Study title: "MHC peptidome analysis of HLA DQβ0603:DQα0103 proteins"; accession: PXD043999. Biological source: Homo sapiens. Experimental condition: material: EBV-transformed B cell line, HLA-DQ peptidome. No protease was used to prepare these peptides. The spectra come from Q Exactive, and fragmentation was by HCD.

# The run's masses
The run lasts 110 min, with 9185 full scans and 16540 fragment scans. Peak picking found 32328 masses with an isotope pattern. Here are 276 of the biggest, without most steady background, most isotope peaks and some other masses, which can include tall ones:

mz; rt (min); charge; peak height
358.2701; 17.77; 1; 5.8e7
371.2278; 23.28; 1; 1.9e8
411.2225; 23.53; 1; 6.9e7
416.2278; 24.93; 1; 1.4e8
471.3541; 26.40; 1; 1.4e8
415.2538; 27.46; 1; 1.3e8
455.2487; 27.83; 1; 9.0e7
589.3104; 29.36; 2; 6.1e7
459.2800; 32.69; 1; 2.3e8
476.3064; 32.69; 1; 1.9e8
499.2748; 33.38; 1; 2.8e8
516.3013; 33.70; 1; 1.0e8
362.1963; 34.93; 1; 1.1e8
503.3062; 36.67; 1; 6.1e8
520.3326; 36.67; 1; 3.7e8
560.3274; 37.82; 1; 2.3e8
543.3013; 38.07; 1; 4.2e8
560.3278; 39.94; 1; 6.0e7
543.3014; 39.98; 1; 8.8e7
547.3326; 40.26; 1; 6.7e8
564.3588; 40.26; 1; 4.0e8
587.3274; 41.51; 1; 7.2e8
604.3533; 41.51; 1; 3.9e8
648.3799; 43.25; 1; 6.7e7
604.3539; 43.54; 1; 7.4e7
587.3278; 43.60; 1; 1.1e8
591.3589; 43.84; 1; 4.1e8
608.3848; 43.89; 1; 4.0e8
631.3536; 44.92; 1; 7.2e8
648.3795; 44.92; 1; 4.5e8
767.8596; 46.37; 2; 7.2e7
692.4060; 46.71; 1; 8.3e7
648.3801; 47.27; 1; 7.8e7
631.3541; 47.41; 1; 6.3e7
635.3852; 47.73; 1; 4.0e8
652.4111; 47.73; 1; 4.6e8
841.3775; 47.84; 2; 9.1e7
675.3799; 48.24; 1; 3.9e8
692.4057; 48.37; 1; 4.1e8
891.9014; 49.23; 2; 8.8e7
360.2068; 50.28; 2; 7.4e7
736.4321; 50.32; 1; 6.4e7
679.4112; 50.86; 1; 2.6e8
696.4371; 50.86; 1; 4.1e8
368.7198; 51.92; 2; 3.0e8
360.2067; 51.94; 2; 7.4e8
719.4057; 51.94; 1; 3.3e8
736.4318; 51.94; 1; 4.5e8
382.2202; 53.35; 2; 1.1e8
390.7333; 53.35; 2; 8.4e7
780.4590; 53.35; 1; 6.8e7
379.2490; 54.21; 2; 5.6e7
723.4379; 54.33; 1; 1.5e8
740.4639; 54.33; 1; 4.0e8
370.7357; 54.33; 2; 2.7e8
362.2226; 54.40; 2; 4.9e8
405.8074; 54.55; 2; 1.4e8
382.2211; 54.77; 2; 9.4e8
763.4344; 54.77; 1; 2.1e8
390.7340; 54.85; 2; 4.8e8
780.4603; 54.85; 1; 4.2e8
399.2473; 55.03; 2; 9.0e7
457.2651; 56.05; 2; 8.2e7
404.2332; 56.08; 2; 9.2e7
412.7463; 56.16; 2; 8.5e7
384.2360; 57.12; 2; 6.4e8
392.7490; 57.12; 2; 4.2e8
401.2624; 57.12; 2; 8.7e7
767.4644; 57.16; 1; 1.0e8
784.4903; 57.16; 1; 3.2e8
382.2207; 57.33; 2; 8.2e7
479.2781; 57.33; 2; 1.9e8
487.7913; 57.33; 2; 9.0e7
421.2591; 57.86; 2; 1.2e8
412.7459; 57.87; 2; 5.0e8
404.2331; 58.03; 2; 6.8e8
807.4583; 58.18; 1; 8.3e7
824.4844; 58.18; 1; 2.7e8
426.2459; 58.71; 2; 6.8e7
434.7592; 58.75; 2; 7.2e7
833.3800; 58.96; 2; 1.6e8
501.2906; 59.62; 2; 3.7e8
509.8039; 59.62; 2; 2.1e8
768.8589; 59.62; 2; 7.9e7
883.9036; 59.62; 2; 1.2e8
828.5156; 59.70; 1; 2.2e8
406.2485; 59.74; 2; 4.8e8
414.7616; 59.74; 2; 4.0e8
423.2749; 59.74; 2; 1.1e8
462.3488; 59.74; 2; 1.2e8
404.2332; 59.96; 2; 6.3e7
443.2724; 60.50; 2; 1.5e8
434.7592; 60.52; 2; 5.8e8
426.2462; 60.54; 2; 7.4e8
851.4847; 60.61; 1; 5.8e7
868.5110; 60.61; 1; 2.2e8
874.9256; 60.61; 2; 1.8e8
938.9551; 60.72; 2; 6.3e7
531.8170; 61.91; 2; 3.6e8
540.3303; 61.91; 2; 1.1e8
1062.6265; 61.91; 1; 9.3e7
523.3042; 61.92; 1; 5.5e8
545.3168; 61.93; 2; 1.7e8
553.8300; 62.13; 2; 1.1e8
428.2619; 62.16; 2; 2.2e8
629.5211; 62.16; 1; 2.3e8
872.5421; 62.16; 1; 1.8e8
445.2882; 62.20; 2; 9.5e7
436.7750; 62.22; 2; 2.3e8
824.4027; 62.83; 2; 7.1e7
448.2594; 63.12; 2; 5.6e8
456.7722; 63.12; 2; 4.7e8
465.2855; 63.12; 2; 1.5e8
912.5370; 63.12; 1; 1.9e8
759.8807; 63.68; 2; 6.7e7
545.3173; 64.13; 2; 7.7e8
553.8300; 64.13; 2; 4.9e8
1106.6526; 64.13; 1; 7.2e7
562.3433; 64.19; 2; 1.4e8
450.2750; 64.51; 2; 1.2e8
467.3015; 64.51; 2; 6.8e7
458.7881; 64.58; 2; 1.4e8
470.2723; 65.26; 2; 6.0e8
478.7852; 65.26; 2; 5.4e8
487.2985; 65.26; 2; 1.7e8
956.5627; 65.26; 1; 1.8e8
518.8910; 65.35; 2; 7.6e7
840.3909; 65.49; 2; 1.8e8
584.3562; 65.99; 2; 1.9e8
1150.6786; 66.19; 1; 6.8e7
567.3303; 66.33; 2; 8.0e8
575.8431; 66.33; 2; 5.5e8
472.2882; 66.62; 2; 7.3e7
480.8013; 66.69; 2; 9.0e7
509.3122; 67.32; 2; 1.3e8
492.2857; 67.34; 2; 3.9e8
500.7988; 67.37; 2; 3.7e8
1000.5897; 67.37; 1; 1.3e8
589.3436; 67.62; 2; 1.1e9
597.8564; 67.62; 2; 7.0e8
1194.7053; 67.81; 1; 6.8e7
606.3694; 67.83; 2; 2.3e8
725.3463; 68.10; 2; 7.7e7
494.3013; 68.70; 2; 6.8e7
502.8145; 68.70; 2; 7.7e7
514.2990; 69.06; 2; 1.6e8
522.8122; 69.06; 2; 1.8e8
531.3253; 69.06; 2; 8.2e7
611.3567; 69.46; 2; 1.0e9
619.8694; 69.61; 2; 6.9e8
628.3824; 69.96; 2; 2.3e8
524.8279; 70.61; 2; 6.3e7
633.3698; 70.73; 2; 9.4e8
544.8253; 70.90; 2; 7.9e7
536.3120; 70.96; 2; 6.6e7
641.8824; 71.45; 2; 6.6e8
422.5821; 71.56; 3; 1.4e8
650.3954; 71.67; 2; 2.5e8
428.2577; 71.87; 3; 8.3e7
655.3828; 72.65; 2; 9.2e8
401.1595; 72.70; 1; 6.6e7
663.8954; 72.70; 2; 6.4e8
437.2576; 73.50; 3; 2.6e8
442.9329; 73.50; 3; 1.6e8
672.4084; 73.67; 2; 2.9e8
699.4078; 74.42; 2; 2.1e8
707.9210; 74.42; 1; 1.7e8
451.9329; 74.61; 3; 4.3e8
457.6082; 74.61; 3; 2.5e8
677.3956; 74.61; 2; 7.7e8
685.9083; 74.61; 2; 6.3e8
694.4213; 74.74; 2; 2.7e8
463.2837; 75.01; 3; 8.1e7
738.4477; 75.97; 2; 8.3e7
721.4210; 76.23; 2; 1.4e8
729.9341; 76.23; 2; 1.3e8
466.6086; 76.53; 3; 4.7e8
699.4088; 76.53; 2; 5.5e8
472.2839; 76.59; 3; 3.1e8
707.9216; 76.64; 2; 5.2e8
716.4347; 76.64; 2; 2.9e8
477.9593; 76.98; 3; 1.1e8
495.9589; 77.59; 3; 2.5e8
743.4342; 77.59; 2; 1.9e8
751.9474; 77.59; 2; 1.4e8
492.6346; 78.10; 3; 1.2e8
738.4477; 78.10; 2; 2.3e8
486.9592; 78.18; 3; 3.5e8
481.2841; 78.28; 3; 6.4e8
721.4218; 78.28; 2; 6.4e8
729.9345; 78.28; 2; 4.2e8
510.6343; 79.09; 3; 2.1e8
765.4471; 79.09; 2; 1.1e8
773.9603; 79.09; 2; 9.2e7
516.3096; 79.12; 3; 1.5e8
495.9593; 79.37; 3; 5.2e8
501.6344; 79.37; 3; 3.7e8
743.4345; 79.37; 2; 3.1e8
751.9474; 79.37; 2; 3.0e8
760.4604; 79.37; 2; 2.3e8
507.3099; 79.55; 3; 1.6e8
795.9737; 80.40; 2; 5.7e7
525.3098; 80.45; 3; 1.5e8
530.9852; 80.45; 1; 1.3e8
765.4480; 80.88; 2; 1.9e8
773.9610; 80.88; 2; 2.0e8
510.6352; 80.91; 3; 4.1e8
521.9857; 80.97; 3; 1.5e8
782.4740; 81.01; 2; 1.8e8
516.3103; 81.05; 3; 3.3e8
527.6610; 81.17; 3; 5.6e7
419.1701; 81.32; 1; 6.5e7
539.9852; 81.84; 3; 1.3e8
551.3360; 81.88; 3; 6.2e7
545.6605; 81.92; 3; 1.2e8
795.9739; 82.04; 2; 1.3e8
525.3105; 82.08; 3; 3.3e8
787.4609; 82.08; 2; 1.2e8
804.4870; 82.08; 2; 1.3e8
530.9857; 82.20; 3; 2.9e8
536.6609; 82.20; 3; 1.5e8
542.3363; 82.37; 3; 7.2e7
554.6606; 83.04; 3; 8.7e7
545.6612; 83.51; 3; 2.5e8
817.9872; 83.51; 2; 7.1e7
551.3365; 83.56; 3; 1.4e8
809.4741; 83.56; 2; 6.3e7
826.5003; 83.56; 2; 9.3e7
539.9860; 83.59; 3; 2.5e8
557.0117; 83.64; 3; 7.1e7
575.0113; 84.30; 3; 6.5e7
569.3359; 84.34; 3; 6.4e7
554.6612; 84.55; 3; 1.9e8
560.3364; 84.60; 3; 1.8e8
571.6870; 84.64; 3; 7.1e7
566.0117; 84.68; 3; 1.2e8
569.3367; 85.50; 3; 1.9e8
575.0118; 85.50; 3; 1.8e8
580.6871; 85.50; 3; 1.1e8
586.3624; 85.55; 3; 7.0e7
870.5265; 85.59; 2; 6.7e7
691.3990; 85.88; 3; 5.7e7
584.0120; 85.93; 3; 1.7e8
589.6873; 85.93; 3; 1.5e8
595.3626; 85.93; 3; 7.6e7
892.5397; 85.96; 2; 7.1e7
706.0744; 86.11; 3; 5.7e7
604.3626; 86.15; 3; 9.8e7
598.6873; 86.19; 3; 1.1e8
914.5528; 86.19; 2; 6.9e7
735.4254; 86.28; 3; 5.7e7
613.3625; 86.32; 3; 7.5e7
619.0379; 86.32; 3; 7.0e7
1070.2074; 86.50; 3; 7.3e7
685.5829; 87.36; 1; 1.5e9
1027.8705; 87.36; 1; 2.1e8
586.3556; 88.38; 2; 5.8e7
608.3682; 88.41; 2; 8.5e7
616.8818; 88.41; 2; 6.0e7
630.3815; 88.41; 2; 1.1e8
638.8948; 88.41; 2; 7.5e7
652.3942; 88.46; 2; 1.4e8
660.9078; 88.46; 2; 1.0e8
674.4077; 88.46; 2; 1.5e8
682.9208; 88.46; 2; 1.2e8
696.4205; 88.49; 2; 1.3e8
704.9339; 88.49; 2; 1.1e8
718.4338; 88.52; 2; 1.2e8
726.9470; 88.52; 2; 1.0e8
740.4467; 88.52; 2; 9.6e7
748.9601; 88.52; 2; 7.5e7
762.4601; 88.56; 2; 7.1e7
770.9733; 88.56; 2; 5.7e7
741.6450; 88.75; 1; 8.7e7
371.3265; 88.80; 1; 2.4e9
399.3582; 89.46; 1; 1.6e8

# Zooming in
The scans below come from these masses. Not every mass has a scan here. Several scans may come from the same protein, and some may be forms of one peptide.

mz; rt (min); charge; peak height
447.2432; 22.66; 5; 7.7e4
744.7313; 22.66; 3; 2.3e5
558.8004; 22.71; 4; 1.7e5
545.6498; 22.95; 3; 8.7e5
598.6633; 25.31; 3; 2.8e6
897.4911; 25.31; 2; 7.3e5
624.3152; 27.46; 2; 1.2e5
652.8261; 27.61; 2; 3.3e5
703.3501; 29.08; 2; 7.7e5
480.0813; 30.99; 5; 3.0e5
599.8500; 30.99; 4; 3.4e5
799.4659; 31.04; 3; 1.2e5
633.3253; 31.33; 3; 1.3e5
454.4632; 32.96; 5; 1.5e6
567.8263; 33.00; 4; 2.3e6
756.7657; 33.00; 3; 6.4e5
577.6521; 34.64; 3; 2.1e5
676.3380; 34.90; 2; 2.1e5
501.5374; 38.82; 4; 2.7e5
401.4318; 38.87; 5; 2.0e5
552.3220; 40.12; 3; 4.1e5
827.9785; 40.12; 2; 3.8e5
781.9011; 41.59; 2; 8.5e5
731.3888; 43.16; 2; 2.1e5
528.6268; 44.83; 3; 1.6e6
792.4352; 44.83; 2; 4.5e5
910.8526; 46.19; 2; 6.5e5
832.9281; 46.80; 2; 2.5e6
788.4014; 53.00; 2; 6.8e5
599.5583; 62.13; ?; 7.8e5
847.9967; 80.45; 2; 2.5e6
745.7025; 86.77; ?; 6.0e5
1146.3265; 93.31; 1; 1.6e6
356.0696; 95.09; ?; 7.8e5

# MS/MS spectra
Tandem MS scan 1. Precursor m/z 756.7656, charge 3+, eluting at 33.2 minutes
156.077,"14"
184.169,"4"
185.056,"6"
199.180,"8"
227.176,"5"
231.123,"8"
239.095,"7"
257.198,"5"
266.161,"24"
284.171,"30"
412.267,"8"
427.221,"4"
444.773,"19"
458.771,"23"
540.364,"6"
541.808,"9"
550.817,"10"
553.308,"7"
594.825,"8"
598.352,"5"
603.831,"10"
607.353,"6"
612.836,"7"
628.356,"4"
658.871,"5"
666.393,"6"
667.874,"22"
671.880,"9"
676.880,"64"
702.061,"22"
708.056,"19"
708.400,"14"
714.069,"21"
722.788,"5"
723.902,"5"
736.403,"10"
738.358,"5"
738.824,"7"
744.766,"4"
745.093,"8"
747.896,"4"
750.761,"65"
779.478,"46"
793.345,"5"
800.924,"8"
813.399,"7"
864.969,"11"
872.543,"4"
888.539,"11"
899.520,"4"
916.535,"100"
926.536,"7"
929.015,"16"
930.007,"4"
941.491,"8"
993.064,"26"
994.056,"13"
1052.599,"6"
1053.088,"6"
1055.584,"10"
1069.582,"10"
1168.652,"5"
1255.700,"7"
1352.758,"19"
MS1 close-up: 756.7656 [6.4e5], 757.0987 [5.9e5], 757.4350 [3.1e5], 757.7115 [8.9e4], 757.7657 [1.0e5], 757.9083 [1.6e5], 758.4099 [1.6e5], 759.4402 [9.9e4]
ID: PLARDLLHPSLEEEKKKHK
Conf.: 0.99
From: Ribosomal protein eS27-like (RPS27L, Q71UM5)
Ions assigned:
- b8, 916.535
- parent-H2O 3+, 750.761
- y11 2+, 676.880
- b7, 779.478
- y2, 284.171
- b17 2+, 993.064
- y2-H2O, 266.161
- b8 2+, 458.771
- y11-H2O 2+, 667.874
- y11, 1352.758
- b16 2+, 929.015
- y16 2+, 994.056
- a8, 888.539
- b15 2+, 864.969
- y8, 1055.584
- b10 2+, 550.817
- b13 2+, 736.403
- b10-H2O 2+, 541.808
- b12 2+, 671.880
- b14 2+, 800.924
- y3, 412.267
- internal LL-CO, 199.180
- y7, 926.536
- y10, 1255.700
- b5, 553.308
- b11 2+, 607.353
- b18-H2O 2+, 1052.599
- b6, 666.393
- b18-NH3 2+, 1053.088
- y4, 540.364
- internal KK, 257.198
- y9, 1168.652
- internal LL, 227.176
- b11-H2O 2+, 598.352
- b8-NH3, 899.520
- y10 2+, 628.356
- internal PSLE, 427.221

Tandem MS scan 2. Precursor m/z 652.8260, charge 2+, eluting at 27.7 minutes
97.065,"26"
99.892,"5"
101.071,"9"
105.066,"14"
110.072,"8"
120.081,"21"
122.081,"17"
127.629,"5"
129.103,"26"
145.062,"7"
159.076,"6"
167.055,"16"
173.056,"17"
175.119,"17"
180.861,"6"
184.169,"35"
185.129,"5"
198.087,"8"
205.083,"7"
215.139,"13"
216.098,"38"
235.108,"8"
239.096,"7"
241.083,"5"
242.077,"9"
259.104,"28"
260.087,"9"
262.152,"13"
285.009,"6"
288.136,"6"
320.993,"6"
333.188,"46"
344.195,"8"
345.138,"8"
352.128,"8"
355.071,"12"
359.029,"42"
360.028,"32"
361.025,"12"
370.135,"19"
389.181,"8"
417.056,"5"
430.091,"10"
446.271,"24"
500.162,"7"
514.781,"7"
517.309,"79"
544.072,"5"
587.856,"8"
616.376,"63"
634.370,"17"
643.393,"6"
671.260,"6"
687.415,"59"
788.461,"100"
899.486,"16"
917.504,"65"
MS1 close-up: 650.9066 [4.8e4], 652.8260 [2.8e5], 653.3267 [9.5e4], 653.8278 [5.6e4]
ID: GDSQETAVAIASR
Conf.: 0.99
From: Calcium-transporting ATPase type 2C member 1 (ATP2C1, P98194)
Ions assigned:
- y8, 788.461
- y5, 517.309
- y9, 917.504
- y6, 616.376
- y7, 687.415
- y3, 333.188
- internal SQ, 216.098
- y4, 446.271
- b4-H2O, 370.135
- b2, 173.056
- y1, 175.119
- y9-H2O, 899.486
- y2, 262.152
- b3-H2O, 242.077
- imm. Q, 101.071
- b3, 260.087
- internal SQE, 345.138
- internal SQ-H2O, 198.087
- b5-NH3, 500.162
- a2, 145.062
- internal AS, 159.076
- b7-H2O, 671.260
- internal AI, 185.129

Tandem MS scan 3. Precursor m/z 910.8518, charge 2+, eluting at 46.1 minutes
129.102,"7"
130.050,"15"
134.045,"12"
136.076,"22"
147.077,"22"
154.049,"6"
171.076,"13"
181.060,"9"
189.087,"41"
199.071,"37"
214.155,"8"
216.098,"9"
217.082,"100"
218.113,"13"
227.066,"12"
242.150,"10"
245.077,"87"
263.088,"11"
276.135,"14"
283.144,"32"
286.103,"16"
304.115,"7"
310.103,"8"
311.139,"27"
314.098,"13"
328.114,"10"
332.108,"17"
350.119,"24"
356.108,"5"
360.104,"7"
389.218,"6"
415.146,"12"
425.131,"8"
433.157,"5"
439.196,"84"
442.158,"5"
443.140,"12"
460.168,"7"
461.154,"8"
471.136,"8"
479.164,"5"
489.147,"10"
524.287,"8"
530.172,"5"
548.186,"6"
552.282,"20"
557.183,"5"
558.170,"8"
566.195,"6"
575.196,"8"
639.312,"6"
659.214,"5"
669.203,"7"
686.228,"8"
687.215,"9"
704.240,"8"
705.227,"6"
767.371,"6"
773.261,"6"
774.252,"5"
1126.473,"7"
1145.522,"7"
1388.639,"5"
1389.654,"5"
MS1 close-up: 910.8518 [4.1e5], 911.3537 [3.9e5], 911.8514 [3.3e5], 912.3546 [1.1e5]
ID: YFQISQDEDESESED
Conf.: 0.99
From: Ribosomal protein eL22-like (RPL22L1, Q6P5R6)
Ions assigned:
- internal ES, 217.082
- y2-H2O, 245.077
- b3, 439.196
- internal ES-CO, 189.087
- internal ES-H2O, 199.071
- a2, 283.144
- b2, 311.139
- y3, 350.119
- imm. Y, 136.076
- b4, 552.282
- y3-H2O, 332.108
- internal SES-H2O, 286.103
- internal FQ, 276.135
- y1, 134.045
- y2, 263.088
- internal QI, 242.150
- internal DEDE, 489.147
- internal SQ, 216.098
- y4-H2O, 461.154
- internal QI-CO, 214.155
- a4, 524.287
- internal SES, 304.115
- b9, 1126.473
- internal DED, 360.104
- internal SQDE, 460.168
- b6, 767.371
- b5, 639.312
- internal FQI, 389.218
- y5, 566.195
- y5-H2O, 548.186
- internal ESES, 433.157
- y4, 479.164

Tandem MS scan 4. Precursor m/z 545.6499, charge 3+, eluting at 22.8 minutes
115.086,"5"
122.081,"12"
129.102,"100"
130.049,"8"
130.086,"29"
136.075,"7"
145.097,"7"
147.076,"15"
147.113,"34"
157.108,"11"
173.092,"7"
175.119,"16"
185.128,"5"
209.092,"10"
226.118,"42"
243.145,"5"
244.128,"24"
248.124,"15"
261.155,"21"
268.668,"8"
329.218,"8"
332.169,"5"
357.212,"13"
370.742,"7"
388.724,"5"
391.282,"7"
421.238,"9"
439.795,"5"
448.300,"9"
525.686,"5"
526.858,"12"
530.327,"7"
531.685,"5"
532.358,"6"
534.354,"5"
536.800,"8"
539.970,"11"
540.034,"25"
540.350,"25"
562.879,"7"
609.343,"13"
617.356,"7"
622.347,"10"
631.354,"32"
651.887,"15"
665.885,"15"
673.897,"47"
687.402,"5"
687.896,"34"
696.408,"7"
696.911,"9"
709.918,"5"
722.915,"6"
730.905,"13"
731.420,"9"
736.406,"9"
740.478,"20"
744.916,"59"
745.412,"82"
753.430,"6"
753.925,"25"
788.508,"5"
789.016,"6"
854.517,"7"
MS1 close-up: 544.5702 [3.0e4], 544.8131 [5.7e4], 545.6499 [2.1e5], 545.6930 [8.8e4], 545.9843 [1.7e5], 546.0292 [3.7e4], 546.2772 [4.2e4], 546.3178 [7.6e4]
ID: none found

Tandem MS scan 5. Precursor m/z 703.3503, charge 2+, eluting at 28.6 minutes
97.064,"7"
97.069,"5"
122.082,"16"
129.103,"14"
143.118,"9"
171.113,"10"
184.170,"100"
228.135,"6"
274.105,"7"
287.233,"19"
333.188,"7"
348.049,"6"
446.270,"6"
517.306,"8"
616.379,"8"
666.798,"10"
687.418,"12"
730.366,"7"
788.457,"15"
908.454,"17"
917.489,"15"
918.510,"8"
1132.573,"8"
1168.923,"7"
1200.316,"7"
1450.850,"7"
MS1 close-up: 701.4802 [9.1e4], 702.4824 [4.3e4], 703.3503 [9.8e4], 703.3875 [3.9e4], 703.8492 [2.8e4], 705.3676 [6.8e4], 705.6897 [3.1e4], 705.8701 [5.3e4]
Relative to scan 2, this peptide measures about 101.05 Da heavier. Recurring here: that scan's y3, y4, y5, y6, y7, y8 and y9. Shifted by that mass: that scan's b2 to 274.105 (b3 here).
ID: TGDSQETAVAIASR
Conf.: 0.99
From: Calcium-transporting ATPase type 2C member 1 (ATP2C1, P98194)
Ions assigned:
- y8, 788.457
- y9, 917.489
- y7, 687.418
- y11, 1132.573
- y5, 517.306
- y6, 616.379
- b3, 274.105
- y3, 333.188
- y4, 446.270

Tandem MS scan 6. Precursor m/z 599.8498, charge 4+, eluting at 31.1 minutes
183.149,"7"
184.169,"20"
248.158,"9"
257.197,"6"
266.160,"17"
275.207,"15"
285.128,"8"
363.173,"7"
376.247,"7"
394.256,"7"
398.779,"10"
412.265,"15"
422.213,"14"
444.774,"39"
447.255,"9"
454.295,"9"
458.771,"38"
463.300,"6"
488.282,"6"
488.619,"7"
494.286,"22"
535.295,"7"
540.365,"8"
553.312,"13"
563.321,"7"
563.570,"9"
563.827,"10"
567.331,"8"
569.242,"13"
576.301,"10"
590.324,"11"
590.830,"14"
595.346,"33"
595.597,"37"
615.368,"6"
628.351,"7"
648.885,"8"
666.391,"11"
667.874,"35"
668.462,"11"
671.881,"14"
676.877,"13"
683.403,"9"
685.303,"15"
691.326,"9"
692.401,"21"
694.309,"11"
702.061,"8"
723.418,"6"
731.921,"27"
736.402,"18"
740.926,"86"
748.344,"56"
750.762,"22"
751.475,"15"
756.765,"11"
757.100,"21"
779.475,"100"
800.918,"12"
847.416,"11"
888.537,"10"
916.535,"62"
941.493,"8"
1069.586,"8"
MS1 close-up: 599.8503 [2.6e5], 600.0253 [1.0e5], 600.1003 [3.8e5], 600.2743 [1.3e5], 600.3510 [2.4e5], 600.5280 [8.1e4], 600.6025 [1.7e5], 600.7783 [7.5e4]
Compared with scan 1, the neutral mass is about 128.10 Da heavier. The peaks in common include scan 1's b5, b6, b7, b8, b8 2+, b12 2+, b13 2+ and b14 2+. Moved by the same mass, divided by the ion's charge: scan 1's y2 to 412.265 (y3 here), y3 to 540.365 (y4 here), y4 to 668.462 (y5 here), y10 2+ to 692.401 (y11 2+ here), y11 2+ to 740.926 (y12 2+ here).
ID: PLARDLLHPSLEEEKKKHKK
Conf.: 0.99
From: Ribosomal protein eS27-like (RPS27L, Q71UM5)
Ions assigned:
- b7, 779.475
- y12 2+, 740.926
- b8, 916.535
- b8 2+, 458.771
- parent-NH3 4+, 595.597
- parent-H2O 4+, 595.346
- y12-H2O 2+, 731.921
- b19 3+, 750.762
- y12 3+, 494.286
- y11 2+, 692.401
- b13 2+, 736.402
- internal KH, 266.160
- y2, 275.207
- y3, 412.265
- internal PSLEEE, 685.303
- b12 2+, 671.881
- b5, 553.312
- b14 2+, 800.918
- b6, 666.391
- y5, 668.462
- y6 2+, 398.779
- a8, 888.537
- y7-H2O 2+, 454.295
- y4, 540.365
- y10 2+, 648.885
- b5-H2O, 535.295
- y3-H2O, 394.256
- a2, 183.149
- y2-H2O, 257.197
- y15 3+, 615.368
- y7 2+, 463.300

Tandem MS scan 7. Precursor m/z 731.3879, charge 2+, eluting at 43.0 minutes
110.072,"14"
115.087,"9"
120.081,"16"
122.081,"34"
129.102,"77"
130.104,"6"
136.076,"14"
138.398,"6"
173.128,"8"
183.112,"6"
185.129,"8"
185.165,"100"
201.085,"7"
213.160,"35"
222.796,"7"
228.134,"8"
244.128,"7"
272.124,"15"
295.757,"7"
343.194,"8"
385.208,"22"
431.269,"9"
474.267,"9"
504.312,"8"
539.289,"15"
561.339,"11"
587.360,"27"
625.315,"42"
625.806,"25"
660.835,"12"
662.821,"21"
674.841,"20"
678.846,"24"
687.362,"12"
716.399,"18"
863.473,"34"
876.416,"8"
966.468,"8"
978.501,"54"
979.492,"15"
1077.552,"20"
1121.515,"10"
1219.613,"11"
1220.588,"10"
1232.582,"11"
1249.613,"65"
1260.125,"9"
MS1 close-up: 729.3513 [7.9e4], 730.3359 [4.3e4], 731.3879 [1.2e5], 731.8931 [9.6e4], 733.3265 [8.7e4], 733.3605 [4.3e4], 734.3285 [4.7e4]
ID: LVGDVDFEGVRQK
Conf.: 0.99
From: Bifunctional methylenetetrahydrofolate dehydrogenase/cyclohydrolase, mitochondrial (MTHFD2, P13995)
Ions assigned:
- a2, 185.165
- y1-H2O, 129.102
- y11, 1249.613
- y8, 978.501
- y11 2+, 625.315
- b2, 213.160
- y7, 863.473
- y5, 587.360
- b4, 385.208
- y12 2+, 674.841
- y9, 1077.552
- y6, 716.399
- imm. F, 120.081
- internal VGD, 272.124
- y9 2+, 539.289
- y11-NH3, 1232.582
- y3, 431.269
- y1-H2O isotope, 130.104

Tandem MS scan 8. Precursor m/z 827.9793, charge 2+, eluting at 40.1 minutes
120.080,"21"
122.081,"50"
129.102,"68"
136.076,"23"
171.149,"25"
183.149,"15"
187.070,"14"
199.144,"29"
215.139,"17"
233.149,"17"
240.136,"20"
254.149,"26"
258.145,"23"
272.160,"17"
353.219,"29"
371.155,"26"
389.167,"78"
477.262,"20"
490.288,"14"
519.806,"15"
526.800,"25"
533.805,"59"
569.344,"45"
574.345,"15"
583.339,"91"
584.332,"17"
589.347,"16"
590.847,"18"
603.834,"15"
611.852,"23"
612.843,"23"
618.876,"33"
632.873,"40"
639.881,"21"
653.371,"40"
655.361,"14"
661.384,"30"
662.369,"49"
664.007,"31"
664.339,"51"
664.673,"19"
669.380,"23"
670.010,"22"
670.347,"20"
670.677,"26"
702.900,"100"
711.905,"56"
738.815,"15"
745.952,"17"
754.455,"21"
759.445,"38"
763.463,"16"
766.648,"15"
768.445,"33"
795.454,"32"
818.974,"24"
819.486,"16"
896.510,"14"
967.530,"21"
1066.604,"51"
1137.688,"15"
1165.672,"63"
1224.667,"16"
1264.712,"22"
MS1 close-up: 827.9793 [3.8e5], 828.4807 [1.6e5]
ID: LPGRENKTAVVVGTIT
Conf.: 0.99
From: Large ribosomal subunit protein eL18 (RPL18, Q07020)
Ions assigned:
- b14-H2O 2+, 702.900
- b11 2+, 583.339
- b11, 1165.672
- b10 2+, 533.805
- b14 2+, 711.905
- b10, 1066.604
- b12 2+, 632.873
- b15-H2O 2+, 759.445
- b15 2+, 768.445
- b7, 795.454
- b13 2+, 661.384
- internal TAV-H2O, 254.149
- parent-H2O 2+, 818.974
- internal VGT, 258.145
- b12, 1264.712
- b9, 967.530
- internal VGT-H2O, 240.136
- y2-H2O, 215.139
- y2, 233.149
- internal TAV, 272.160
- y6, 589.347
- a2, 183.149
- b8, 896.510
- y5, 490.288

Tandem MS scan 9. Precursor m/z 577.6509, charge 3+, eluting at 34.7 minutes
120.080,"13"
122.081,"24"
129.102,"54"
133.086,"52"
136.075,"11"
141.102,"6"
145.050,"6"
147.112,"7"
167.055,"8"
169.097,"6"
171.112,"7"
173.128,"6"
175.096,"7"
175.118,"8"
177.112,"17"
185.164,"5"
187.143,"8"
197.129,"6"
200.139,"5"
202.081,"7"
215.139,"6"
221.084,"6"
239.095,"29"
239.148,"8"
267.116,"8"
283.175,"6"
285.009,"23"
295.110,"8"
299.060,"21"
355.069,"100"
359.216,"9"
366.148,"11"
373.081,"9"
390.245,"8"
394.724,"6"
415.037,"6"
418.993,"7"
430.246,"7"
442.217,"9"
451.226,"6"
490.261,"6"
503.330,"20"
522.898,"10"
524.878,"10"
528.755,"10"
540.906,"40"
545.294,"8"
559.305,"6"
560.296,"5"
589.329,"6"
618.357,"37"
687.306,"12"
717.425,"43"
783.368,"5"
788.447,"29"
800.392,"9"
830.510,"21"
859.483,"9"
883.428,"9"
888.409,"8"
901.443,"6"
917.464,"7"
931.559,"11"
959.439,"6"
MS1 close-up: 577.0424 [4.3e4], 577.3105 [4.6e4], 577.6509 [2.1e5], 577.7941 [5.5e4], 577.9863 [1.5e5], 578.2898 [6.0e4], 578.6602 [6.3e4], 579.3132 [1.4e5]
ID: SNNKENITIVDISRK
Conf.: 0.99
From: Transmembrane protein 126A (TMEM126A, Q9H061)
Ions assigned:
- y1-H2O, 129.102
- y6, 717.425
- y5, 618.357
- y7, 830.510
- y4, 503.330
- b6, 687.306
- y8, 931.559
- b8-H2O 2+, 442.217
- b8-H2O, 883.428
- b7, 800.392
- y6 2+, 359.216
- y3, 390.245
- b2, 202.081
- y1, 147.112
- b8, 901.443
- b8 2+, 451.226
- b7-NH3, 783.368

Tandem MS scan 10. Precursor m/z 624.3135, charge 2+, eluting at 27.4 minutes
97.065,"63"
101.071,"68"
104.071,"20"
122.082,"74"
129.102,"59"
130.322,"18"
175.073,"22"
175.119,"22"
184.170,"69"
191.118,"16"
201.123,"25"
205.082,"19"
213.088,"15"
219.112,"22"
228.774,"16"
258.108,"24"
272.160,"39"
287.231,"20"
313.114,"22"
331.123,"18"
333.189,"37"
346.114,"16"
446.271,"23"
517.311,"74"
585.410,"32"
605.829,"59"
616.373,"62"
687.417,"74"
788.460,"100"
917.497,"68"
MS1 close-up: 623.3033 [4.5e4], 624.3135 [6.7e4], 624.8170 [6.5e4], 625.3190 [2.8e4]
Compared with scan 2, the neutral mass is about 57.03 Da lighter. Recurring here: scan 2's y1, y3, y4, y5, y6, y7, y8 and y9.
ID: DSQETAVAIASR
Conf.: 0.99
From: Calcium-transporting ATPase type 2C member 1 (ATP2C1, P98194)
Ions assigned:
- y8, 788.460
- y5, 517.311
- y7, 687.417
- imm. Q, 101.071
- y9, 917.497
- y6, 616.373
- internal TAV, 272.160
- y3, 333.189
- internal QE, 258.108
- y4, 446.271
- a2, 175.073
- b3-H2O, 313.114
- y1, 175.119
- b3, 331.123

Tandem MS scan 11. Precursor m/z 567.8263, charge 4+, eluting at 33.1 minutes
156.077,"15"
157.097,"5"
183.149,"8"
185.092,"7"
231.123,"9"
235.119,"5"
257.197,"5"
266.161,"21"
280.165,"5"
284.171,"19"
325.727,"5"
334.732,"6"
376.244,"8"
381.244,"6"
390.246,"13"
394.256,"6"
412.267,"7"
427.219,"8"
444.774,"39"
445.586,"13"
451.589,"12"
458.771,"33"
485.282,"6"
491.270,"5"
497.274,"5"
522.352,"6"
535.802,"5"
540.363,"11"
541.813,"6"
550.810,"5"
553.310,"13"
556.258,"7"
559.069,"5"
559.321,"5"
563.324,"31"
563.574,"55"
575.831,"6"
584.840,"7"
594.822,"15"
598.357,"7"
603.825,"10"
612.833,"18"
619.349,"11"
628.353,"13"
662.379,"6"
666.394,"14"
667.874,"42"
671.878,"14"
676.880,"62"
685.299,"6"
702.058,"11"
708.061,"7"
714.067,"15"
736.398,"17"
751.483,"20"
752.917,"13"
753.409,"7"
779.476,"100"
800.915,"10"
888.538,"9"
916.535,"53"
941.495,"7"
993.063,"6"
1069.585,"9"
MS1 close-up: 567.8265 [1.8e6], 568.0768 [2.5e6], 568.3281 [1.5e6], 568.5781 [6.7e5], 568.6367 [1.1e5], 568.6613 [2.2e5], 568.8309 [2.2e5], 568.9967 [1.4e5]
The same neutral mass as scan 1, in a different charge state and at about the same time. The peaks in common include scan 1's b13 2+, b14 2+, b17 2+, y2, y3, y4, y10 2+ and y11 2+.
ID: PLARDLLHPSLEEEKKKHK
Conf.: 0.99
From: Ribosomal protein eS27-like (RPS27L, Q71UM5)
Ions assigned:
- b7, 779.476
- y11 2+, 676.880
- parent-NH3 4+, 563.574
- b8, 916.535
- y11-H2O 2+, 667.874
- b8 2+, 458.771
- parent-H2O 4+, 563.324
- y2-H2O, 266.161
- a7, 751.483
- y2, 284.171
- b13 2+, 736.398
- b12 2+, 671.878
- b6, 666.394
- b5, 553.310
- y10 2+, 628.353
- b7 2+, 390.246
- y11 3+, 451.589
- y10-H2O 2+, 619.349
- y4, 540.363
- b14 2+, 800.915
- a8, 888.538
- a2, 183.149
- internal PSLE, 427.219
- y9 2+, 584.840
- b18 3+, 708.061
- b11-H2O 2+, 598.357
- y3, 412.267
- internal PSLEE, 556.258
- internal PS, 185.092
- internal PSLEEE, 685.299
- b17 3+, 662.379
- y5 2+, 334.732
- y4-H2O, 522.352
- y9-H2O 2+, 575.831
- b17 2+, 993.063
- b10-H2O 2+, 541.813
- y3-H2O, 394.256
- internal KK, 257.197
- b10 2+, 550.810
- internal HP, 235.119
- b13 3+, 491.270
- internal PS-CO, 157.097
- y12 3+, 497.274

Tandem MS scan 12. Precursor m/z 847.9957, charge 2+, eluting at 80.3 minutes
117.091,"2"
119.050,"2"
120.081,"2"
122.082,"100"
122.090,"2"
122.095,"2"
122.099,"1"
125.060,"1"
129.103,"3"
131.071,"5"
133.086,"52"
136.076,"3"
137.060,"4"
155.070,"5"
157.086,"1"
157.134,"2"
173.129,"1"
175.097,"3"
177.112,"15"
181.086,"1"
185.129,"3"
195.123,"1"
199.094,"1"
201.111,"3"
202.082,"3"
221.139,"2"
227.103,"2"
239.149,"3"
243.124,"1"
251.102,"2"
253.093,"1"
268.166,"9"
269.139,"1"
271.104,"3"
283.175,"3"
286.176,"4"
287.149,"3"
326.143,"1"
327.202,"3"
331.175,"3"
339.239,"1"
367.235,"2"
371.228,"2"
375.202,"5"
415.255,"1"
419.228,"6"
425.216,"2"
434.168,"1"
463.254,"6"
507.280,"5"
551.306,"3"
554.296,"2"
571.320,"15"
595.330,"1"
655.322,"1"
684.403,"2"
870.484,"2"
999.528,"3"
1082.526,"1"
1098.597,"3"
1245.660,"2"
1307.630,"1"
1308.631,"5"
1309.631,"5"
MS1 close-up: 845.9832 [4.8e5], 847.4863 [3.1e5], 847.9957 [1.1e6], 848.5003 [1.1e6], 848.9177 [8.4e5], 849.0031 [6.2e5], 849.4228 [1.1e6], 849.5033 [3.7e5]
ID: KQKQAAGVISLPVGGNK
Conf.: 0.50
From: RNA-binding protein 15 (RBM15, Q96T37), if the peptide is right
Ions assigned:
- y6, 571.320
- y4, 375.202
- b2-H2O, 239.149
- y1-H2O, 129.103
- y7, 684.403
- y6-NH3, 554.296
Likely co-fragmented peptide: NSSYFVEWIPNNVK (2+, m/z 848.92): b2 202.082, y7 870.484, y8 999.528, y9 1098.597, y10 1245.660

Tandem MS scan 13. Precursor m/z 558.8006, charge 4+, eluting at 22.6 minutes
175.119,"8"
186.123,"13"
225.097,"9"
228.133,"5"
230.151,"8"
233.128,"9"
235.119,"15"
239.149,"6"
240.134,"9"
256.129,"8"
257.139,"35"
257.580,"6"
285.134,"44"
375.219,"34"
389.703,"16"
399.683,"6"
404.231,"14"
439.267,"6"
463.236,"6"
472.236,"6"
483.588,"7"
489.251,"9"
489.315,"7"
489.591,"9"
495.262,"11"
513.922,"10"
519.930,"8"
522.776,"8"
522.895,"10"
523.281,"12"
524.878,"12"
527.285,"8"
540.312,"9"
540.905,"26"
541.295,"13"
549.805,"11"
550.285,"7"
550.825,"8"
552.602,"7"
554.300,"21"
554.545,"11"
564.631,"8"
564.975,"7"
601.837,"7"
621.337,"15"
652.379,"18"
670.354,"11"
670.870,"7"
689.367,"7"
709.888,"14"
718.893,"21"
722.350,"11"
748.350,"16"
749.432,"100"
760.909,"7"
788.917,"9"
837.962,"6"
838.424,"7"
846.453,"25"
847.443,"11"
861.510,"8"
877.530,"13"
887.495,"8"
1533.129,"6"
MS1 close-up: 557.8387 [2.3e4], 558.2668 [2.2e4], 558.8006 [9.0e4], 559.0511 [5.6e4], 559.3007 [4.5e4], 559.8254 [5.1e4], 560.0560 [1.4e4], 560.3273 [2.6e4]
ID: HFGKAPGTPHSHTKPYVRSK
Conf.: 0.90
From: Large ribosomal subunit protein eL18 (RPL18, Q07020)
Ions assigned:
- y6, 749.432
- b2, 285.134
- a2, 257.139
- y6 2+, 375.219
- y15 2+, 846.453
- y12 2+, 718.893
- parent-H2O 4+, 554.300
- y5, 652.379
- b8-H2O 2+, 389.703
- internal PH, 235.119
- internal FGKA, 404.231
- y12-H2O 2+, 709.888
- b5, 541.295
- internal GK, 186.123
- y7, 877.530
- b5-H2O, 523.281
- parent-NH3 4+, 554.545
- y9-NH3 2+, 549.805
- b14 3+, 495.262
- y14-H2O 2+, 788.917
- internal HS, 225.097
- internal TK, 230.151
- internal PGT, 256.129
- y13-NH3 2+, 760.909
- y4, 489.315
- y10 2+, 601.837
- y7 2+, 439.267

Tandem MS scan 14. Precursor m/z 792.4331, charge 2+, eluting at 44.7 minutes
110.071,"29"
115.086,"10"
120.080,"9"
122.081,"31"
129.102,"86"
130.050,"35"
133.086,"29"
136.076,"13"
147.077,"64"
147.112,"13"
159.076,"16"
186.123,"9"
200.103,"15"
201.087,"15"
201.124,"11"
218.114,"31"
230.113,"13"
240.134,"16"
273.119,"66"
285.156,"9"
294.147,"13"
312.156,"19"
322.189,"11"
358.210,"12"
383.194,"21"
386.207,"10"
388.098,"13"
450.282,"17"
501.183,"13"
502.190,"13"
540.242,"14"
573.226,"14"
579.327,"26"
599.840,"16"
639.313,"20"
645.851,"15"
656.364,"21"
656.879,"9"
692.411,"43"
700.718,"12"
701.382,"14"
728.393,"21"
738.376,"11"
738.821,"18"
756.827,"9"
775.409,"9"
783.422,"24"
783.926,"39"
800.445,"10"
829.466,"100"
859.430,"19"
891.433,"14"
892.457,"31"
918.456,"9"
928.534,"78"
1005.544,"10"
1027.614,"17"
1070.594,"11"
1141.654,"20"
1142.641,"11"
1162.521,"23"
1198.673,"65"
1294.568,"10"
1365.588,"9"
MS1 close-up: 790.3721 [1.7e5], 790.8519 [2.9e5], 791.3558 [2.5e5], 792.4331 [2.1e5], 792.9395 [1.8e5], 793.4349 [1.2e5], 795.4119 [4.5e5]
ID: TGNLGNVVHIERFK
Conf.: 0.99
From: Ribosomal protein eL22-like (RPL22L1, Q6P5R6)
Ions assigned:
- y6, 829.466
- y1-H2O, 129.102
- y7, 928.534
- b3, 273.119
- y10, 1198.673
- y5, 692.411
- parent-NH3 2+, 783.926
- b9, 892.457
- imm. H, 110.071
- y4, 579.327
- parent-H2O 2+, 783.422
- b7-NH3, 639.313
- y9, 1141.654
- y3, 450.282
- y8, 1027.614
- y10 2+, 599.840
- b2, 159.076
- b12 2+, 645.851
- b6-NH3, 540.242
- y1, 147.112
- a4, 358.210
- b8-NH3, 738.376
- b4, 386.207
- b10, 1005.544
- internal GNL, 285.156
- imm. F, 120.080

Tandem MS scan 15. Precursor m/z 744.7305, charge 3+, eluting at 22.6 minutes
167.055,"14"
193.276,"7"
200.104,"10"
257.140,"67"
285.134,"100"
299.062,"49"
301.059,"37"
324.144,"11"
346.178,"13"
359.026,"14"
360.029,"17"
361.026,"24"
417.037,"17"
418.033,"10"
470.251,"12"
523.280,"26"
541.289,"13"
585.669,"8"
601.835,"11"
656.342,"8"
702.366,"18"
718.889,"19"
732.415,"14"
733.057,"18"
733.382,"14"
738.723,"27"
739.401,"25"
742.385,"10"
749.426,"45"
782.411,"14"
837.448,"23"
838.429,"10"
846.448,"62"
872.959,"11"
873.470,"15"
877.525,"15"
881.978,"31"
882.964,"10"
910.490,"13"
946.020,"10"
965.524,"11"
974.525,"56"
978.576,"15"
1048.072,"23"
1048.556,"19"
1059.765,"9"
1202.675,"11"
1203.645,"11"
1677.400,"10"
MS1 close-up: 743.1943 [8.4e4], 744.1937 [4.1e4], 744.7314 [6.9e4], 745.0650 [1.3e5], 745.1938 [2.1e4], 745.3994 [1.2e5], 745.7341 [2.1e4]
Same neutral mass as scan 13, at another charge and at about the same time. Recurring here: that scan's b2, b5, y6, y7, y10 2+, y12 2+ and y15 2+.
ID: HFGKAPGTPHSHTKPYVRSK
Conf.: 0.99
From: Large ribosomal subunit protein eL18 (RPL18, Q07020)
Ions assigned:
- b2, 285.134
- a2, 257.140
- y15 2+, 846.448
- y18 2+, 974.525
- y6, 749.426
- y16 2+, 881.978
- parent-H2O 3+, 738.723
- b5-H2O, 523.280
- y15-H2O 2+, 837.448
- y19 2+, 1048.072
- y12 2+, 718.889
- y16-NH3 2+, 873.470
- y7, 877.525
- y8, 978.576
- y6-NH3, 732.415
- b14-H2O 2+, 733.382
- b5, 541.289
- b4, 470.251
- y10 2+, 601.835
- y18-H2O 2+, 965.524
- b3-H2O, 324.144
- y16-H2O 2+, 872.959
- y10, 1202.675
- b14 2+, 742.385
- y17 2+, 946.020

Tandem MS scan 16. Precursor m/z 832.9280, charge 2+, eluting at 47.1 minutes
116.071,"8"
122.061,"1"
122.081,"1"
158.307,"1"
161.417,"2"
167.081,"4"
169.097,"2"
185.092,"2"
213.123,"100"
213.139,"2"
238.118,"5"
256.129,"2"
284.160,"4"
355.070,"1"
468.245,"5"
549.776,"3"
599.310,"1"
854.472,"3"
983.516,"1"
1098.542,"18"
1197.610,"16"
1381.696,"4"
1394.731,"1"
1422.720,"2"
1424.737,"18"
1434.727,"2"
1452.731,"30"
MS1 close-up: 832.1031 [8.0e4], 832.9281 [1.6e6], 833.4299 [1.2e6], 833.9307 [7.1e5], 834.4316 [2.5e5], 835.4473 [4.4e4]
ID: SPVVVRTDEDVPSAPP
Conf.: 0.99
From: Receptor-type tyrosine-protein phosphatase S (PTPRS, Q13332)
Ions assigned:
- y2, 213.123
- b14, 1452.731
- b10, 1098.542
- a14, 1424.737
- b11, 1197.610
- y1, 116.071
- y5, 468.245
- internal PSA-H2O, 238.118
- b3, 284.160
- b2-H2O, 167.081
- b13, 1381.696
- b10 2+, 549.776
- b8, 854.472
- internal AP, 169.097
- b14-H2O, 1434.727
- b2, 185.092
- internal PSA, 256.129
- b9, 983.516
- b11 2+, 599.310

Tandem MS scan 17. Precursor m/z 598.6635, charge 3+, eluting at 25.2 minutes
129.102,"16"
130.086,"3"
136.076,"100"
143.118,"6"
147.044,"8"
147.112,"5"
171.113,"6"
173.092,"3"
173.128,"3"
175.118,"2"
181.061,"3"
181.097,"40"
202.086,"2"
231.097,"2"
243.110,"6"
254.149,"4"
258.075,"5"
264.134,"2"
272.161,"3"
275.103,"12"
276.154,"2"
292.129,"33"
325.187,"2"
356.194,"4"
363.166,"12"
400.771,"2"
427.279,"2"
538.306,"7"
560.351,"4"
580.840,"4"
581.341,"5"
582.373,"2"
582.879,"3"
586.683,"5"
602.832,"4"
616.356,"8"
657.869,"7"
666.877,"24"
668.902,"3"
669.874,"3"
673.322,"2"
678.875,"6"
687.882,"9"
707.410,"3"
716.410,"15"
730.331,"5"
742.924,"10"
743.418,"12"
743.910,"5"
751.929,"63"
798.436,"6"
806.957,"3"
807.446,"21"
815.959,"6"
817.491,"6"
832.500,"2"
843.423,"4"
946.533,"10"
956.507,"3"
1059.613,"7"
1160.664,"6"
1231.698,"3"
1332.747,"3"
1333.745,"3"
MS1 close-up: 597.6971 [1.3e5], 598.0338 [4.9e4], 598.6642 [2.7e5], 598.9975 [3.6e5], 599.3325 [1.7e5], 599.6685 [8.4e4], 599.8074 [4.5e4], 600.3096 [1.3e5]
ID: YQAVTATLEEKRKEK
Conf.: 0.99
From: Large ribosomal subunit protein uL13 (RPL13A, P40429) (or a close relative)
Ions assigned:
- imm. Y, 136.076
- y13 2+, 751.929
- b2, 292.129
- y11 2+, 666.877
- y14-NH3 2+, 807.446
- y1-H2O, 129.102
- y12 2+, 716.410
- b3, 363.166
- y13-NH3 2+, 743.418
- b2-NH3, 275.103
- y13-H2O 2+, 742.924
- y7, 946.533
- y10 2+, 616.356
- y8, 1059.613
- y11-H2O 2+, 657.869
- y9, 1160.664
- y14 2+, 815.959
- internal AV, 171.113
- internal AV-CO, 143.118
- y6, 817.491
- y1, 147.112
- internal AVT-H2O, 254.149
- y4, 560.351
- y9 2+, 580.840
- y12-H2O 2+, 707.410
- y1-NH3, 130.086
- y11 isotope, 1333.745
- y10, 1231.698
- y11, 1332.747
- internal TA, 173.092
- internal AVT, 272.161
- y14-H2O 2+, 806.957
- a2, 264.134
- y2, 276.154

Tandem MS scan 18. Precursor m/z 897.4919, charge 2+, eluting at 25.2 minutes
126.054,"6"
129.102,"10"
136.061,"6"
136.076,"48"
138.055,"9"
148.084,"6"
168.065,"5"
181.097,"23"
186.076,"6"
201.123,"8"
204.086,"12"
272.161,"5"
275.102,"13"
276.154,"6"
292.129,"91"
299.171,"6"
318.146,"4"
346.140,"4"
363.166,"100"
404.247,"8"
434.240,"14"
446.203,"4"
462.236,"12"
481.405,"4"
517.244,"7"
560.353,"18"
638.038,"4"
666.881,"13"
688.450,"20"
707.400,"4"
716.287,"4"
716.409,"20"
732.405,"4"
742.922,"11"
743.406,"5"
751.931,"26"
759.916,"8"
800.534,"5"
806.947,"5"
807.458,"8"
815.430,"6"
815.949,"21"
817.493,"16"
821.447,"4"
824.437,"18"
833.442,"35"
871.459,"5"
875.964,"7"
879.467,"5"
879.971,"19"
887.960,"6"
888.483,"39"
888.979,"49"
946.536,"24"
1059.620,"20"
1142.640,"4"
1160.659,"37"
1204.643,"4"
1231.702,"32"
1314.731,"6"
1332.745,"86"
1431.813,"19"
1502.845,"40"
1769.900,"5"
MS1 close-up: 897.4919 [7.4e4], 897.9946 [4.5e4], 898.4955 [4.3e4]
The same neutral mass as scan 17, at another charge and at about the same time. Recurring here: scan 17's y8, y9, y10, y11, y11 2+, y12 2+, y13 2+ and y14 2+.
ID: YQAVTATLEEKRKEK
Conf.: 0.99
From: Large ribosomal subunit protein uL13 (RPL13A, P40429) (or a close relative)
Ions assigned:
- b3, 363.166
- b2, 292.129
- y11, 1332.745
- parent-NH3 2+, 888.979
- imm. Y, 136.076
- y13, 1502.845
- parent-H2O 2+, 888.483
- y9, 1160.659
- y10, 1231.702
- y13 2+, 751.931
- y7, 946.536
- y14 2+, 815.949
- y12 2+, 716.409
- y5, 688.450
- y8, 1059.620
- y12, 1431.813
- b14 2+, 824.437
- y4, 560.353
- y6, 817.493
- a4, 434.240
- b2-NH3, 275.102
- y11 2+, 666.881
- b4, 462.236
- y13-H2O 2+, 742.922
- y1-H2O, 129.102
- b13 2+, 759.916
- y14-NH3 2+, 807.458
- y3, 404.247
- internal VT, 201.123
- b14-H2O 2+, 815.430
- y2, 276.154
- internal QAV, 299.171
- y11-H2O, 1314.731
- y14-H2O 2+, 806.947
- internal AVT, 272.161
- y13-NH3 2+, 743.406
- b3-NH3, 346.140
- y9-H2O, 1142.640
- y12-H2O 2+, 707.400

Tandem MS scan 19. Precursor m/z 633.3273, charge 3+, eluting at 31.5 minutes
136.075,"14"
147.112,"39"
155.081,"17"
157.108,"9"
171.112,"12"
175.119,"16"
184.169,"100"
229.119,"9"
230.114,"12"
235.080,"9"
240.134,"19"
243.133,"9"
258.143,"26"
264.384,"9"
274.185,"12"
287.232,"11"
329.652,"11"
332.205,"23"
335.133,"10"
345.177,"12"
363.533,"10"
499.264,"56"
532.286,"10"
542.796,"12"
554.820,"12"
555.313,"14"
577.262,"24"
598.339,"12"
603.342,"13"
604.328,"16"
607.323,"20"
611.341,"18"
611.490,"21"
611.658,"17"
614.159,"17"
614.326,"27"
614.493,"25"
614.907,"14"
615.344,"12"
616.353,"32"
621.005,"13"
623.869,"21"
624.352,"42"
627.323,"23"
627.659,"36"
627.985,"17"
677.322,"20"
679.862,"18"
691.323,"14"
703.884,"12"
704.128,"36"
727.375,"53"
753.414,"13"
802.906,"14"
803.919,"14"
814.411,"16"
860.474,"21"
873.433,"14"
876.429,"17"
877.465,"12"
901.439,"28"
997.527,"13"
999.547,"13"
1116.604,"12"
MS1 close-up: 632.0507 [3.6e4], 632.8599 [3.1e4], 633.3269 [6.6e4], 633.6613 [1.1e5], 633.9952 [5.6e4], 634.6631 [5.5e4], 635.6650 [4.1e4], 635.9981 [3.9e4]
ID: RGGEVLDSSHDDIKLEK
Conf.: 0.99
From: ATP-dependent clpX-like chaperone, mitochondrial (CLPX, O76031)
Ions assigned:
- b5, 499.264
- b7, 727.375
- y1, 147.112
- parent-NH3 3+, 627.659
- b9, 901.439
- y2-H2O, 258.143
- b11 2+, 577.262
- parent-H2O 3+, 627.323
- y7, 860.474
- b16 2+, 876.429
- b8, 814.411
- b13 2+, 691.323
- b15-H2O 2+, 802.906
- y8, 997.527
- y9 2+, 542.796

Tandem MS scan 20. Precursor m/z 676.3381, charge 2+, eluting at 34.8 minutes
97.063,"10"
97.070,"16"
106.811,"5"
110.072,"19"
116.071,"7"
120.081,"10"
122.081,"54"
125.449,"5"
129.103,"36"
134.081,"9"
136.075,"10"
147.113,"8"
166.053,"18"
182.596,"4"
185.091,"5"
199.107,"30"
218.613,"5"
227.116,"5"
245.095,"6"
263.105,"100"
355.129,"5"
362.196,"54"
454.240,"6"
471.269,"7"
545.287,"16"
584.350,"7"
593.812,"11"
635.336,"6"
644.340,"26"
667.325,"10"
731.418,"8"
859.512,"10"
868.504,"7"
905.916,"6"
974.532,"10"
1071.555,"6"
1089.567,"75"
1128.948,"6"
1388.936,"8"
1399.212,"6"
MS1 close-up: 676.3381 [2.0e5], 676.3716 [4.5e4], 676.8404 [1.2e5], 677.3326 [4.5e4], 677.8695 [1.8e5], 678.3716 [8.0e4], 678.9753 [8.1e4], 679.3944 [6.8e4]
ID: SRVQLFKDDPM(+15.99)
Conf.: 0.98
From: Deoxynucleoside triphosphate triphosphohydrolase SAMHD1 (SAMHD1, Q9Y3Z3)
Ions assigned:
- y2, 263.105
- b9, 1089.567
- y2-CH4SO, 199.107
- parent-CH4SO 2+, 644.340
- y1, 166.053
- b9 2+, 545.287
- b10 2+, 593.812
- parent-H2O 2+, 667.325
- b7, 859.512
- b8, 974.532
- imm. F, 120.081
- b6, 731.418
- b4, 471.269
- b5, 584.350
- b4-NH3, 454.240
- b9-H2O, 1071.555
- y2-H2O, 245.095
- b2-NH3, 227.116

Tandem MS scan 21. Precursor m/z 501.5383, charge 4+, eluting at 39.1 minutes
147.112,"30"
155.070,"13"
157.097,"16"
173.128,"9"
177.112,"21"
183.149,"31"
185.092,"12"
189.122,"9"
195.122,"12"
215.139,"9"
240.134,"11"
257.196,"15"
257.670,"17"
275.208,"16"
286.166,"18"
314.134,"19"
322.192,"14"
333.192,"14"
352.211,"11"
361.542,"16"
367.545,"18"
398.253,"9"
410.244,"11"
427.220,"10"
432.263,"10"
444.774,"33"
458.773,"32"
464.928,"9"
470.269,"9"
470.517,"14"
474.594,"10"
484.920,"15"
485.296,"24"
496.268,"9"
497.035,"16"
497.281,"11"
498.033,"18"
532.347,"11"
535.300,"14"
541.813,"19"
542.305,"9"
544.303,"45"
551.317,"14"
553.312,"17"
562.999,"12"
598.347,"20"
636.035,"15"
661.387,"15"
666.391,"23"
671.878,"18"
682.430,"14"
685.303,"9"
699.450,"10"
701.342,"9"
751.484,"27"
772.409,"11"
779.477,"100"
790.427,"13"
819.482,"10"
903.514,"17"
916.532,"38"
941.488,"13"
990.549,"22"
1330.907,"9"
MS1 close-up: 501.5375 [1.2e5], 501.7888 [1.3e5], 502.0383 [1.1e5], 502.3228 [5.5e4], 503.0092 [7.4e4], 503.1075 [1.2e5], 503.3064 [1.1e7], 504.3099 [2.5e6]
Against scan 1, this peptide measures about 265.15 Da lighter. Shared peaks include scan 1's b5, b6, b7, b8, b8 2+ and b12 2+. Moved by the same mass: that scan's y3 to 147.112 (y1 here), y4 to 275.208 (y2 here), y7 to 661.387 (y5 here), y8 to 790.427 (y6 here), y9 to 903.514 (y7 here).
ID: PLARDLLHPSLEEEKKK
Conf.: 0.99
From: Ribosomal protein eS27-like (RPS27L, Q71UM5)
Ions assigned:
- b7, 779.477
- y9 2+, 544.303
- b8, 916.532
- b8 2+, 458.773
- a2, 183.149
- y1, 147.112
- a7, 751.484
- b6, 666.391
- y8, 990.549
- b11-H2O 2+, 598.347
- b10-H2O 2+, 541.813
- b10 3+, 367.545
- b12 2+, 671.878
- y7, 903.514
- b5, 553.312
- y4-H2O 2+, 257.670
- parent-H2O 4+, 497.035
- internal PS-CO, 157.097
- y2, 275.208
- y5, 661.387
- y16 3+, 636.035
- y2-H2O, 257.196
- y5-H2O 2+, 322.192
- b5-H2O, 535.300
- y6, 790.427
- internal PS, 185.092
- y4, 532.347
- y6-H2O, 772.409
- parent-NH3 4+, 497.281
- internal PSLE, 427.220
- b10-NH3 2+, 542.305
- internal PSLEEE, 685.303

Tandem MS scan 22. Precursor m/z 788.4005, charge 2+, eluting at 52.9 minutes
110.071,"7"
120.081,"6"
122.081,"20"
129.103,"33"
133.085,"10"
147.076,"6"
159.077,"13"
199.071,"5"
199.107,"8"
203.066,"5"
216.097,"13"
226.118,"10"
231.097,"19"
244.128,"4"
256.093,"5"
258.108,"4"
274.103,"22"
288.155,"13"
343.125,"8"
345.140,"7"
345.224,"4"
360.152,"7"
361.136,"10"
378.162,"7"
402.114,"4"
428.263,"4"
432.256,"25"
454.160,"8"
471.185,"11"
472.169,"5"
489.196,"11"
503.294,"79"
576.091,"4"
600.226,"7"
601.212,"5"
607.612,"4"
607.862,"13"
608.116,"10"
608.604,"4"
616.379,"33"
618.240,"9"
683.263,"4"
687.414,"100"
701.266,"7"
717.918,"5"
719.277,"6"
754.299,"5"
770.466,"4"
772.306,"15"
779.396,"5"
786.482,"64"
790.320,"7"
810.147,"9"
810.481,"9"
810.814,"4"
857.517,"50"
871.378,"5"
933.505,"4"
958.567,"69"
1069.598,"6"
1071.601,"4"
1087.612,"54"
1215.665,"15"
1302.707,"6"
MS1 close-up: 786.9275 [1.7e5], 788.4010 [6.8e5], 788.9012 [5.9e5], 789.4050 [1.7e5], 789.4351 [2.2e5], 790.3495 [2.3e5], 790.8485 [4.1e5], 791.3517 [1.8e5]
Relative to scan 5, the neutral mass is about 170.10 Da heavier. Shared peaks include that scan's b3. Moved by the same mass: that scan's y3 to 503.294 (y5 here), y4 to 616.379 (y6 here), y5 to 687.414 (y7 here), y6 to 786.482 (y8 here), y7 to 857.517 (y9 here).
ID: TGDSQETAVAIASRLG
Conf.: 0.99
From: Calcium-transporting ATPase type 2C member 1 (ATP2C1, P98194)
Ions assigned:
- y7, 687.414
- y5, 503.294
- y10, 958.567
- y8, 786.482
- y11, 1087.612
- y9, 857.517
- y6, 616.379
- y4, 432.256
- b3, 274.103
- internal ET, 231.097
- y12, 1215.665
- b8-H2O, 772.306
- b2, 159.077
- internal SQ, 216.097
- b5-H2O, 471.185
- b5, 489.196
- b4, 361.136
- b6, 618.240
- b4-H2O, 343.125
- b8, 790.320
- internal SQE, 345.140
- b6-H2O, 600.226
- b7-H2O, 701.266
- y11-H2O, 1069.598
- y13, 1302.707
- b7, 719.277
- internal DS, 203.066
- parent-H2O 2+, 779.396
- b9-H2O, 871.378
- b6-NH3, 601.212
- b3-H2O, 256.093
- b5-NH3, 472.169
- y3, 345.224
- internal QE, 258.108
- internal IASR, 428.263

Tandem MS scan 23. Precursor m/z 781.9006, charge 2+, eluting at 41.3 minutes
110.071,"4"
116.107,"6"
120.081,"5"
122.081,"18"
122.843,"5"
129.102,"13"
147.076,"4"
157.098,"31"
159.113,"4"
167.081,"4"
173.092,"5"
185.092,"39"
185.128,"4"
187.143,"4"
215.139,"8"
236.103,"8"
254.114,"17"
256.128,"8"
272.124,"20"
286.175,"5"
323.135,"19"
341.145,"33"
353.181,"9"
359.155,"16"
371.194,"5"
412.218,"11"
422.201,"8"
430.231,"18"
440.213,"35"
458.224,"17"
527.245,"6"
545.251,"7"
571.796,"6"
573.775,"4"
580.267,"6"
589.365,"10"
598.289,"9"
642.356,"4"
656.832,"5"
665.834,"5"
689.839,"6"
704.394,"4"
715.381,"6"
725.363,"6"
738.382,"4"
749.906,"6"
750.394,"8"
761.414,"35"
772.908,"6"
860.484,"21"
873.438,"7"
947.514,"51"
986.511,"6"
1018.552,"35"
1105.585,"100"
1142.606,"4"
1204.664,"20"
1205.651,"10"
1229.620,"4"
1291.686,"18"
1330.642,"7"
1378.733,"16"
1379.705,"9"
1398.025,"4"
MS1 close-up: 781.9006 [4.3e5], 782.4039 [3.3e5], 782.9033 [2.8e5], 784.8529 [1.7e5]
ID: SPSSVSASVGDRVTIT
Conf.: 0.90
From: Immunoglobulin kappa variable 1D-12 (IGKV1D-12, P01611) (or a close relative)
Ions assigned:
- y11, 1105.585
- y9, 947.514
- b2, 185.092
- b5-H2O, 440.213
- y10, 1018.552
- y7, 761.414
- b4-H2O, 341.145
- a2, 157.098
- y8, 860.484
- b3, 272.124
- a5, 430.231
- y13, 1291.686
- b3-H2O, 254.114
- b5, 458.224
- b4, 359.155
- y5, 589.365
- b7-H2O, 598.289
- y2-H2O, 215.139
- b6, 545.251
- b6-H2O, 527.245
- b14-H2O 2+, 656.832
- internal PSSV, 371.194
- b14 2+, 665.834
- y6, 704.394
- b13, 1229.620
- y15 2+, 738.382
- b2-H2O, 167.081

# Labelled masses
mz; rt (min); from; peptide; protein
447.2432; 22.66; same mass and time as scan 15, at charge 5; HFGKAPGTPHSHTKPYVRSK; RPL18
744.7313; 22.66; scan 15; HFGKAPGTPHSHTKPYVRSK; RPL18
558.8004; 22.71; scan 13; HFGKAPGTPHSHTKPYVRSK; RPL18
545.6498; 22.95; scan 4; unassigned; -
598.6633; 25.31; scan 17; YQAVTATLEEKRKEK; RPL13A (or a close relative)
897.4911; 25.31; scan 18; YQAVTATLEEKRKEK; RPL13A (or a close relative)
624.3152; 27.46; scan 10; DSQETAVAIASR; ATP2C1
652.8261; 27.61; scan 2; GDSQETAVAIASR; ATP2C1
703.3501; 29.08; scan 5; TGDSQETAVAIASR; ATP2C1
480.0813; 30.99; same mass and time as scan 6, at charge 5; PLARDLLHPSLEEEKKKHKK; RPS27L
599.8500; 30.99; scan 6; PLARDLLHPSLEEEKKKHKK; RPS27L
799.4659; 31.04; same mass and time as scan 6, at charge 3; PLARDLLHPSLEEEKKKHKK; RPS27L
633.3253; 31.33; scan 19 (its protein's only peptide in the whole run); RGGEVLDSSHDDIKLEK; CLPX (rests on one peptide)
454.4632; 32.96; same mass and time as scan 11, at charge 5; PLARDLLHPSLEEEKKKHK; RPS27L
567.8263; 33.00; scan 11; PLARDLLHPSLEEEKKKHK; RPS27L
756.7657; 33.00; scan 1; PLARDLLHPSLEEEKKKHK; RPS27L
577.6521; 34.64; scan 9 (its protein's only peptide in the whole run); SNNKENITIVDISRK; TMEM126A (rests on one peptide)
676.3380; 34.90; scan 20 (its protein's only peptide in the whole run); SRVQLFKDDPM(+15.99); SAMHD1 (rests on one peptide)
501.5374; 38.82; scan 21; PLARDLLHPSLEEEKKK; RPS27L
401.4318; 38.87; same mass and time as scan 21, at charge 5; PLARDLLHPSLEEEKKK; RPS27L
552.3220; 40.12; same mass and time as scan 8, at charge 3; LPGRENKTAVVVGTIT; RPL18
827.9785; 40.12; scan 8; LPGRENKTAVVVGTIT; RPL18
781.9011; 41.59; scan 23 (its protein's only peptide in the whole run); SPSSVSASVGDRVTIT; IGKV1D-12 (or a close relative) (rests on one peptide)
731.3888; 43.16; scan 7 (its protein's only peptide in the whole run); LVGDVDFEGVRQK; MTHFD2 (rests on one peptide)
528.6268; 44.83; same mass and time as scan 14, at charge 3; TGNLGNVVHIERFK; RPL22L1
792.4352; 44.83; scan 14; TGNLGNVVHIERFK; RPL22L1
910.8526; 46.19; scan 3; YFQISQDEDESESED; RPL22L1
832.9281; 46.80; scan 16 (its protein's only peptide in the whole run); SPVVVRTDEDVPSAPP; PTPRS (rests on one peptide)
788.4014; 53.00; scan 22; TGDSQETAVAIASRLG; ATP2C1
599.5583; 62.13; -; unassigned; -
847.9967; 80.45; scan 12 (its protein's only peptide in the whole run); KQKQAAGVISLPVGGNK (uncertain); RBM15, if the peptide is right (rests on one peptide)
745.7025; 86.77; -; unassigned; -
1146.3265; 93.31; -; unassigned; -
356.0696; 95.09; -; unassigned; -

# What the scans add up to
- Scans 1, 6, 11 and 21: 3 peptides of Ribosomal protein eS27-like (RPS27L, Q71UM5). These scans cover residues 2-21 of its 84 residues.
- Scans 2, 5, 10 and 22: 4 peptides of Calcium-transporting ATPase type 2C member 1 (ATP2C1, P98194). These scans cover residues 570-585 of its 919 residues.
- Scans 3 and 14: 2 peptides of Ribosomal protein eL22-like (RPL22L1, Q6P5R6). These scans cover residues 48-61 and 108-122 of its 122 residues.
- Scans 8, 13 and 15: 2 peptides of Large ribosomal subunit protein eL18 (RPL18, Q07020). These scans cover residues 72-87 and 151-170 of its 188 residues.